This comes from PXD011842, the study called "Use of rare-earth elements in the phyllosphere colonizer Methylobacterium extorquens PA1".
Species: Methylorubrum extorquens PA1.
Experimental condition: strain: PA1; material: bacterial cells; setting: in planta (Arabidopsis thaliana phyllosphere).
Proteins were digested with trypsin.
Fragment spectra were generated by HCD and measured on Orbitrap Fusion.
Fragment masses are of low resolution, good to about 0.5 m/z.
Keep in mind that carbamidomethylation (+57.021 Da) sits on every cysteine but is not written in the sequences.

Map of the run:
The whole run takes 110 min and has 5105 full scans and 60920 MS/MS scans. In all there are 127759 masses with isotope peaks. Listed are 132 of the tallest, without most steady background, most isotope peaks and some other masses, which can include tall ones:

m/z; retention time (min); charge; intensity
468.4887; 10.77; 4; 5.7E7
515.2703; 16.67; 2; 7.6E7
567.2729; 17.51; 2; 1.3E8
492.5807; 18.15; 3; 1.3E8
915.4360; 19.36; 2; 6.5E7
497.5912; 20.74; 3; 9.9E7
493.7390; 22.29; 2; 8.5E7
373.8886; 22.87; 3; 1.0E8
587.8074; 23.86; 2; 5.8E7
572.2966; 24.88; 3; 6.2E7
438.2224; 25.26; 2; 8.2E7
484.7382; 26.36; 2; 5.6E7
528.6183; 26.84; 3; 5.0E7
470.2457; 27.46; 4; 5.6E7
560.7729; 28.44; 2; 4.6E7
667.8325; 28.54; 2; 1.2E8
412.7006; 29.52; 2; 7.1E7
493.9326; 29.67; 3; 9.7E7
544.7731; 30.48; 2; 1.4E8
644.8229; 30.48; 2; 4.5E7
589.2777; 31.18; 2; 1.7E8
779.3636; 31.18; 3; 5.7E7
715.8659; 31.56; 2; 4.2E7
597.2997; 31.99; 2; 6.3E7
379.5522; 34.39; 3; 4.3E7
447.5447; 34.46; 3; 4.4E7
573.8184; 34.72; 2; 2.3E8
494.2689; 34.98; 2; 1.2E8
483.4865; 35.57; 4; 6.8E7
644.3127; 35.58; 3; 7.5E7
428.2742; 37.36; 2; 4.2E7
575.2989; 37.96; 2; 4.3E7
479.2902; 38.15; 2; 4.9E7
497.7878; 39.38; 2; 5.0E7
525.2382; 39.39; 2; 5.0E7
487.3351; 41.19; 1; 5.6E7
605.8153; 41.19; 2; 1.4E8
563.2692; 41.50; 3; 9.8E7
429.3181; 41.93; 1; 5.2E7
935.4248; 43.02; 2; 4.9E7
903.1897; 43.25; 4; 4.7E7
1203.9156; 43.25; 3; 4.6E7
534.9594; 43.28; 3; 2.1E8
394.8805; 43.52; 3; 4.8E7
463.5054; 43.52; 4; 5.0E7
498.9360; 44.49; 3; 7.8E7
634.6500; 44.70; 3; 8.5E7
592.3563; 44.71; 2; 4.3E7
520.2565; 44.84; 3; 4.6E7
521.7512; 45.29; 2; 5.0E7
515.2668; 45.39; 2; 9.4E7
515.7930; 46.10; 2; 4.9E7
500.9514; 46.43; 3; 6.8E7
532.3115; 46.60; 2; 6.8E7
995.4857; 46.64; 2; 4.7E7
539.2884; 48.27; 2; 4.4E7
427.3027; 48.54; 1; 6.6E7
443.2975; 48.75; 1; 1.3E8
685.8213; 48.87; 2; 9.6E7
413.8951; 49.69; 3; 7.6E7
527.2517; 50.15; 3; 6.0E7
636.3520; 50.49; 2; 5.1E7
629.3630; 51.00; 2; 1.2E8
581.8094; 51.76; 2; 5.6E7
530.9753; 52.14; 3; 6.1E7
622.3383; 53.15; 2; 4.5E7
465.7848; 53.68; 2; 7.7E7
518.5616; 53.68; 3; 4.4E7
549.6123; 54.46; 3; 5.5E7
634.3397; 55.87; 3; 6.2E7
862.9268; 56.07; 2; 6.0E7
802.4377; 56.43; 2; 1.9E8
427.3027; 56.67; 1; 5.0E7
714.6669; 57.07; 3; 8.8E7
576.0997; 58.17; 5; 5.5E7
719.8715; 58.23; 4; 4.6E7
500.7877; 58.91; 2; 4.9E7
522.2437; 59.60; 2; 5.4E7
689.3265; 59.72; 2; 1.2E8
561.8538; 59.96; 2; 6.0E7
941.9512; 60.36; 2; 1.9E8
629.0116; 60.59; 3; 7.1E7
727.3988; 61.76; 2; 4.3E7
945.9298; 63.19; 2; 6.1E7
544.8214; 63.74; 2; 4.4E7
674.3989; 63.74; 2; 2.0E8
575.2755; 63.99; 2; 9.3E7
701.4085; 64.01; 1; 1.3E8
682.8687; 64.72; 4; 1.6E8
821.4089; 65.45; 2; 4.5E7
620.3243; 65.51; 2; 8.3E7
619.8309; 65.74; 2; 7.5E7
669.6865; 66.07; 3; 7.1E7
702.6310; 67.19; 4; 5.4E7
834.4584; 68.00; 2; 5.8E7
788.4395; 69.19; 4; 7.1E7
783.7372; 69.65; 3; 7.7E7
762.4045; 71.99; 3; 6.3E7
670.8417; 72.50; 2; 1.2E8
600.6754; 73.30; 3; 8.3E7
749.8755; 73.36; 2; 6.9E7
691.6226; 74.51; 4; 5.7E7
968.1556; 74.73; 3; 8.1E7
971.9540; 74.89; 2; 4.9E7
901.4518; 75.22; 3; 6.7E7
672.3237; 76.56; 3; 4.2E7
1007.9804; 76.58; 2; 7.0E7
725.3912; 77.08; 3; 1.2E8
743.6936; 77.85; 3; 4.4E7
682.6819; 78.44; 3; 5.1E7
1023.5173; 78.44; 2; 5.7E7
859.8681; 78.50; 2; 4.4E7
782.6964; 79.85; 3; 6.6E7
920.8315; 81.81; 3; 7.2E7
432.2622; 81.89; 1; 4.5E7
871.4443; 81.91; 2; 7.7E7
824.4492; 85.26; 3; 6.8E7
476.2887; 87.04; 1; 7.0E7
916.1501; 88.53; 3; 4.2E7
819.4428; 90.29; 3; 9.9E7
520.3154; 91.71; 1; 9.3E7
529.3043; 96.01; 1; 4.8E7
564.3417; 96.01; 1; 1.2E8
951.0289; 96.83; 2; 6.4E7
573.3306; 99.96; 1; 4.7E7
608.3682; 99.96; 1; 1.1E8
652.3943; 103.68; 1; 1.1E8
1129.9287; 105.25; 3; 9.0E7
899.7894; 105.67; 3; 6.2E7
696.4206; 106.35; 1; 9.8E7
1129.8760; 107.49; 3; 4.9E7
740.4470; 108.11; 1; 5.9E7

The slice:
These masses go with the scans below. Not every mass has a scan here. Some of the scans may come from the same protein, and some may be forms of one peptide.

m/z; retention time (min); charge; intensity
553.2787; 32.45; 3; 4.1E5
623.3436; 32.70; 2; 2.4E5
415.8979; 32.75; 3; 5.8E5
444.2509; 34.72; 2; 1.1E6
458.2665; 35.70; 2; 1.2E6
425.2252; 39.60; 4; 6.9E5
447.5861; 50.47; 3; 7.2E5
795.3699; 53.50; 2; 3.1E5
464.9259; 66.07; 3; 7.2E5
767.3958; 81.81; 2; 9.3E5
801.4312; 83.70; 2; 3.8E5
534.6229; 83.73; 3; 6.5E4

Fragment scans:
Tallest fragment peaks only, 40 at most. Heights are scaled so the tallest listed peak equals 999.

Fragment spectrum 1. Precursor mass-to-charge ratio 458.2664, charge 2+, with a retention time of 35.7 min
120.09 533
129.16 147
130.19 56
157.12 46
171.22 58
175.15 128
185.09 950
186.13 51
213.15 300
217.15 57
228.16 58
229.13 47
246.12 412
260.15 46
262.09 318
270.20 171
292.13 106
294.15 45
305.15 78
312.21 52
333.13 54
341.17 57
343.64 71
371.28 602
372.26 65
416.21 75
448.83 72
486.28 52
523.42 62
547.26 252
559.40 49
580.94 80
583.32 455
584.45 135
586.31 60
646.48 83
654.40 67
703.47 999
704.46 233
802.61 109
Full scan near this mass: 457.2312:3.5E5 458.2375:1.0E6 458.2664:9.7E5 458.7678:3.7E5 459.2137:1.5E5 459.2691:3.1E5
Sequence: IVGVSVDAR (near certain, 99%)
Peaks accounted for: 157.12 [y1-H2O+] | 175.15 [y1+] | 185.09 [a2+] | 213.15 [b2+] | 228.16 [y2-H2O+] | 246.12 [y2+] | 270.20 [b3+] | 547.26 [y5+] | 646.48 [y6+] | 703.47 [y7+] | 704.46 [y7+ M+1] | 802.61 [y8+]

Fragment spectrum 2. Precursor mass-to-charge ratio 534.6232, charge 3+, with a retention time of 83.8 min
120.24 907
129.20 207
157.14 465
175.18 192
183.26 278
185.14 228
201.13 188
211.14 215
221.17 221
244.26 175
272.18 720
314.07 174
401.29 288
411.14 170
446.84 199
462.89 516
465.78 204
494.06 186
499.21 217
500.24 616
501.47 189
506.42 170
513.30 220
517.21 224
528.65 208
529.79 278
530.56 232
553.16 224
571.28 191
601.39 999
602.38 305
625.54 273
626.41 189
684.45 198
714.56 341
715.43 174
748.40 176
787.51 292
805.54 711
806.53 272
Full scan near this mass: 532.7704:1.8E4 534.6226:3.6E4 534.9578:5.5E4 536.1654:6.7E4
Sequence: LAEGLEALGFTVEPR (near certain, 99%)
Peaks accounted for: 120.24 [immonium F] | 157.14 [a2+ or y1-H2O+] | 175.18 [y1+] | 185.14 [b2+] | 201.13 [y3++] | 272.18 [y2+] | 314.07 [b3+] | 401.29 [y3+] | 500.24 [y4+] | 528.65 [precursor-H2O+++] | 601.39 [y5+] | 602.38 [y5+ M+1] | 684.45 [b7+] | 714.56 [b14++] | 748.40 [y6+] | 805.54 [y7+] | 806.53 [y7+ M+1]

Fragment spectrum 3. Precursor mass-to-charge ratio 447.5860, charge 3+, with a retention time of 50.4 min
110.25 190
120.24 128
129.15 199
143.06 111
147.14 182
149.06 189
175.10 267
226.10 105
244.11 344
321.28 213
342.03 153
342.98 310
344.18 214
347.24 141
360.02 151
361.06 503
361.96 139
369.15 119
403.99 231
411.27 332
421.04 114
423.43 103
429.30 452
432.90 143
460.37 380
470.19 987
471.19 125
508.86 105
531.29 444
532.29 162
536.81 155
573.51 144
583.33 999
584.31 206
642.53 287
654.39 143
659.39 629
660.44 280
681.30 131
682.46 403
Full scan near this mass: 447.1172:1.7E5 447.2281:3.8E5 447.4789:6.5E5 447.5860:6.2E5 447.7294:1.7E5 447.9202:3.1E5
Sequence: TRPDIVQAVWR (near certain, 99%)
Peaks accounted for: 175.10 [y1+] | 342.03 [b6++] | 361.06 [y2+] | 361.96 [y2+ M+1] | 460.37 [y3+] | 470.19 [b4+] | 471.19 [b4+ M+1] | 531.29 [y4+] | 532.29 [y4+ M+1] | 583.33 [b5+] | 584.31 [b5+ M+1] | 659.39 [y5+] | 660.44 [y5+ M+1] | 682.46 [b6+]

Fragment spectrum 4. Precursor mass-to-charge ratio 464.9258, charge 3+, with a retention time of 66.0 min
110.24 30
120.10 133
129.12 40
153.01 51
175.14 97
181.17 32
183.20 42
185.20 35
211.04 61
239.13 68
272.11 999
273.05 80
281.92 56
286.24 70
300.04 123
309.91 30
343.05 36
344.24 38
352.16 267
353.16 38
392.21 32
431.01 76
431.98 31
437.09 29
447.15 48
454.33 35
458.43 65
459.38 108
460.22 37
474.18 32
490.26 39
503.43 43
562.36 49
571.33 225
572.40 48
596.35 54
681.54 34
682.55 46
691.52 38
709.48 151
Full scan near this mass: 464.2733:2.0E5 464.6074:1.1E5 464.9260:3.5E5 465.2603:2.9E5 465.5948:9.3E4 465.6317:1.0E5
Sequence: THLIPFLPSDPR (near certain, 99%)
Peaks accounted for: 120.10 [immonium F] | 175.14 [y1+] | 211.04 [a2+] | 239.13 [b2+] | 272.11 [y2+] | 352.16 [b3+] | 353.16 [b3+ M+1] | 459.38 [precursor-H2O+++] | 474.18 [y4+] | 562.36 [b5+] | 571.33 [y5+] | 572.40 [y5+ M+1] | 709.48 [b6+]

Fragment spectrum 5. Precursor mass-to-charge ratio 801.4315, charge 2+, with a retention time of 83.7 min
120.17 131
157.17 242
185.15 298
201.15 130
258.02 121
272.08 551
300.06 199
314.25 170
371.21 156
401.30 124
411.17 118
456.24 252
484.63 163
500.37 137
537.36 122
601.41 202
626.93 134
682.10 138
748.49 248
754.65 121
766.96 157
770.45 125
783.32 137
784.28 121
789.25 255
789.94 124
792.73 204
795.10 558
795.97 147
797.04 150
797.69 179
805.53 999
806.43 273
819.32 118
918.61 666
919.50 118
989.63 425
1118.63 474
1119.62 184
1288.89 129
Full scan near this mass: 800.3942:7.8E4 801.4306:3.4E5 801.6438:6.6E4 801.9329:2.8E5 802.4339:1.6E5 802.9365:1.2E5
The same neutral mass as scan 2, at another charge and at about the same time. Shared peaks include that scan's b2+, b3+, y2+, y3+, y4+, y5+, y6+ and y7+.
Sequence: LAEGLEALGFTVEPR (near certain, 99%)
Peaks accounted for: 120.17 [immonium F] | 157.17 [a2+ or y1-H2O+] | 185.15 [b2+] | 272.08 [y2+] | 314.25 [b3+] | 371.21 [b4+] | 401.30 [y3+] | 500.37 [y4+] | 601.41 [y5+] | 748.49 [y6+] | 792.73 [precursor-H2O++] | 805.53 [y7+] | 806.43 [y7+ M+1] | 918.61 [y8+] | 919.50 [y8+ M+1] | 989.63 [y9+] | 1118.63 [y10+] | 1119.62 [y10+ M+1] | 1288.89 [y12+]

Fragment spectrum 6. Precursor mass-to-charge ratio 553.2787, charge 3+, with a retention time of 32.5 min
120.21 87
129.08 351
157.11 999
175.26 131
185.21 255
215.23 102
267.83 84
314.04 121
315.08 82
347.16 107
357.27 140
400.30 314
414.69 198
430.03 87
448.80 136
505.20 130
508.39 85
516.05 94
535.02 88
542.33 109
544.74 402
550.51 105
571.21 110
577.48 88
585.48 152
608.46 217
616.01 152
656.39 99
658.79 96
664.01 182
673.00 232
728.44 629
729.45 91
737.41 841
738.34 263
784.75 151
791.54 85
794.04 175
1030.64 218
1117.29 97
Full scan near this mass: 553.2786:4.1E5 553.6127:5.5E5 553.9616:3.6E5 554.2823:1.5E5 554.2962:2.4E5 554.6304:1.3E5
Sequence: AIEEGQMDKANNPLK (near certain, 99%)
Peaks accounted for: 129.08 [y1-H2O+] | 157.11 [a2+] | 185.21 [b2+] | 357.27 [y3+] | 516.05 [y9++] | 585.48 [y5+] | 608.46 [y11++] | 656.39 [y6+] | 664.01 [y12-H2O++] | 673.00 [y12++] | 728.44 [y13-H2O++] | 737.41 [y13++] | 784.75 [y7+] | 794.04 [y14++] | 1030.64 [y9+]

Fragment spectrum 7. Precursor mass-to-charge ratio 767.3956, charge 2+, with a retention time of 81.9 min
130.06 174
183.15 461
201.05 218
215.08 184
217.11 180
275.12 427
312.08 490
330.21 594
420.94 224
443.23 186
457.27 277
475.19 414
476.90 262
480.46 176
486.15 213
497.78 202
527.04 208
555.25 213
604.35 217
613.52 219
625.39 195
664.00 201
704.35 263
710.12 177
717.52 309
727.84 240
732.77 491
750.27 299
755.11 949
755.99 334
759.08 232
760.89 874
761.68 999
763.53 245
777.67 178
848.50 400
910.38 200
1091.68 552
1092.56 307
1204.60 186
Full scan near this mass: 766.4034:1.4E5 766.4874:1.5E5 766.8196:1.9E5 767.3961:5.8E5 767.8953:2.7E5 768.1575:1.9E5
Sequence: LSEIDQMLETVGAK (near certain, 99%)
Peaks accounted for: 130.06 [y1-NH3+] | 183.15 [b2-H2O+] | 201.05 [b2+] | 275.12 [y3+] | 312.08 [b3-H2O+] | 330.21 [b3+] | 443.23 [b4+] | 457.27 [y5-H2O+] | 475.19 [y5+] | 604.35 [y6+] | 717.52 [y7+] | 848.50 [y8+] | 1091.68 [y10+] | 1092.56 [y10+ M+1] | 1204.60 [y11+]

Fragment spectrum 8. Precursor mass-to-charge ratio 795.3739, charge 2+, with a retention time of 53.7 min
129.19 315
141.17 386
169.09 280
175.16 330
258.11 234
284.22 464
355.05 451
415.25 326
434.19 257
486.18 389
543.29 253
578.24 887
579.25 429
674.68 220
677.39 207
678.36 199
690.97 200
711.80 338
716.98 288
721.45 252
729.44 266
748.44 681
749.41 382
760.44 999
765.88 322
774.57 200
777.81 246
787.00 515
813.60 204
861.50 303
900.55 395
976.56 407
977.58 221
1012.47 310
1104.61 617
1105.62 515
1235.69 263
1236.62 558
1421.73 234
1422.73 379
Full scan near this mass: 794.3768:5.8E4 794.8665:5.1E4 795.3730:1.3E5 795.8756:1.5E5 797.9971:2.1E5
Sequence: APGEMGADIAVGSMQR (near certain, 99%)
Peaks accounted for: 141.17 [a2+] | 169.09 [b2+] | 175.16 [y1+] | 355.05 [b4+] | 434.19 [y3+] | 486.18 [b5+] | 543.29 [b6+] | 578.24 [y5+] | 579.25 [y5+ M+1] | 677.39 [y6+] | 711.80 [y14++] | 729.44 [b8+] | 748.44 [y7+] | 749.41 [y7+ M+1] | 861.50 [y8+] | 976.56 [y9+] | 977.58 [y9+ M+1] | 1012.47 [b11+] | 1104.61 [y11+] | 1105.62 [y11+ M+1] | 1235.69 [y12+] | 1421.73 [y14+]

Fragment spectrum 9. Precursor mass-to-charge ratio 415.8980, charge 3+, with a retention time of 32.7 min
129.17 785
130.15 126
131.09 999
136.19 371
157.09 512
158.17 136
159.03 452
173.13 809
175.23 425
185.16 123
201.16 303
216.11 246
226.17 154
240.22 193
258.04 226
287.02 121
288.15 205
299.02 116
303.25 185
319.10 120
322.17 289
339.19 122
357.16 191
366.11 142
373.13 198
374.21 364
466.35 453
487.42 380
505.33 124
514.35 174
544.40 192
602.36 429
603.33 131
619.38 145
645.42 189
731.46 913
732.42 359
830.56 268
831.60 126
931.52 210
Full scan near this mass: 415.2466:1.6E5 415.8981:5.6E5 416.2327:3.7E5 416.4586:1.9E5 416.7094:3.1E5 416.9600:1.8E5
Sequence: SAGVTVEDIAKR (near certain, 99%)
Peaks accounted for: 131.09 [a2+] | 157.09 [y1-H2O+] | 159.03 [b2+] | 175.23 [y1+] | 216.11 [b3+] | 258.04 [b6++] | 303.25 [y2+] | 366.11 [y6++] | 374.21 [y3+] | 466.35 [y8++] | 487.42 [y4+] | 544.40 [y10++] | 602.36 [y5+] | 603.33 [y5+ M+1] | 731.46 [y6+] | 732.42 [y6+ M+1] | 830.56 [y7+] | 831.60 [y7+ M+1] | 931.52 [y8+]

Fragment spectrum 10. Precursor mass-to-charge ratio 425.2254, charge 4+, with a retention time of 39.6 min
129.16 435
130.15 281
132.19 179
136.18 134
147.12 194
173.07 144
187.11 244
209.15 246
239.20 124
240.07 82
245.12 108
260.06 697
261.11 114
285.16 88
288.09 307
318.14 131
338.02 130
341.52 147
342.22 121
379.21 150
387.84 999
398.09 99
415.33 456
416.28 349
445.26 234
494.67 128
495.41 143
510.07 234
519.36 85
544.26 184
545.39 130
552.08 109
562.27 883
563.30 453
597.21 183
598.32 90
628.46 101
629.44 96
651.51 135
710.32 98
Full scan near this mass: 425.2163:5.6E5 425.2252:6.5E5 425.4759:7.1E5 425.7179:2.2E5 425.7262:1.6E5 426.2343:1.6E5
Sequence: VAHECIVDVRPFQK (near certain, 99%)
Peaks accounted for: 129.16 [y1-H2O+] | 147.12 [y1+] | 260.06 [y4++] | 387.84 [y6++] | 445.26 [y7++] | 494.67 [y8++] | 519.36 [y4+] | 597.21 [b5+] | 598.32 [b5+ M+1] | 710.32 [b6+]

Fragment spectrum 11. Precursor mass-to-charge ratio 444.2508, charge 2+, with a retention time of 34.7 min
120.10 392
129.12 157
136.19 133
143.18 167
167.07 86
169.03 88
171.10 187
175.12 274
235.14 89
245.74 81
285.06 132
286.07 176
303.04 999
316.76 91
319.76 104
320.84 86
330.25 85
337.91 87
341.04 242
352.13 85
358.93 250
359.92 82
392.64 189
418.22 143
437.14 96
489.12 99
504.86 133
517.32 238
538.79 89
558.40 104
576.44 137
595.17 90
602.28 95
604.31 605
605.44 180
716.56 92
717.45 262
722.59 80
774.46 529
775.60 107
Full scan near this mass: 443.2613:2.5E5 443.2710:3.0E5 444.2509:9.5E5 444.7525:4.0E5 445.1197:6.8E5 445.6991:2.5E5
Sequence: IGISVDQR (near certain, 99%)
Peaks accounted for: 143.18 [a2+] | 171.10 [b2+] | 175.12 [y1+] | 303.04 [y2+] | 418.22 [y3+] | 517.32 [y4+] | 604.31 [y5+] | 605.44 [y5+ M+1] | 717.45 [y6+] | 774.46 [y7+] | 775.60 [y7+ M+1]

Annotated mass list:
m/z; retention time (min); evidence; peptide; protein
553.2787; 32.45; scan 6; AIEEGQMDKANNPLK; gcvP
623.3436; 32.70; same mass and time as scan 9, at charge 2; SAGVTVEDIAKR; gcvP
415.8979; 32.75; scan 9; SAGVTVEDIAKR; gcvP
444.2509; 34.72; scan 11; IGISVDQR; gcvP
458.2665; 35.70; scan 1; IVGVSVDAR; gcvP
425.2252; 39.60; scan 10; VAHECIVDVRPFQK; gcvP
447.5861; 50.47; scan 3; TRPDIVQAVWR; gcvP
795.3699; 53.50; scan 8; APGEMGADIAVGSMQR; gcvP
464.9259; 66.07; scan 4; THLIPFLPSDPR; gcvP
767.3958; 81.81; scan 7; LSEIDQMLETVGAK; gcvP
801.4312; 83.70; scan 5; LAEGLEALGFTVEPR; gcvP
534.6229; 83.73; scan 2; LAEGLEALGFTVEPR; gcvP

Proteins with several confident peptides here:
- Scans 1, 2, 3, 4, 5, 6, 7, 8, 9, 10 and 11: 10 peptides of Glycine dehydrogenase (decarboxylating) (gcvP, A0A2N9AXB4, Methylorubrum extorquens). These scans cover residues 21-34, 254-269, 298-306, 368-382, 418-436, 719-730, 796-821 and 869-883 of its 948 residues.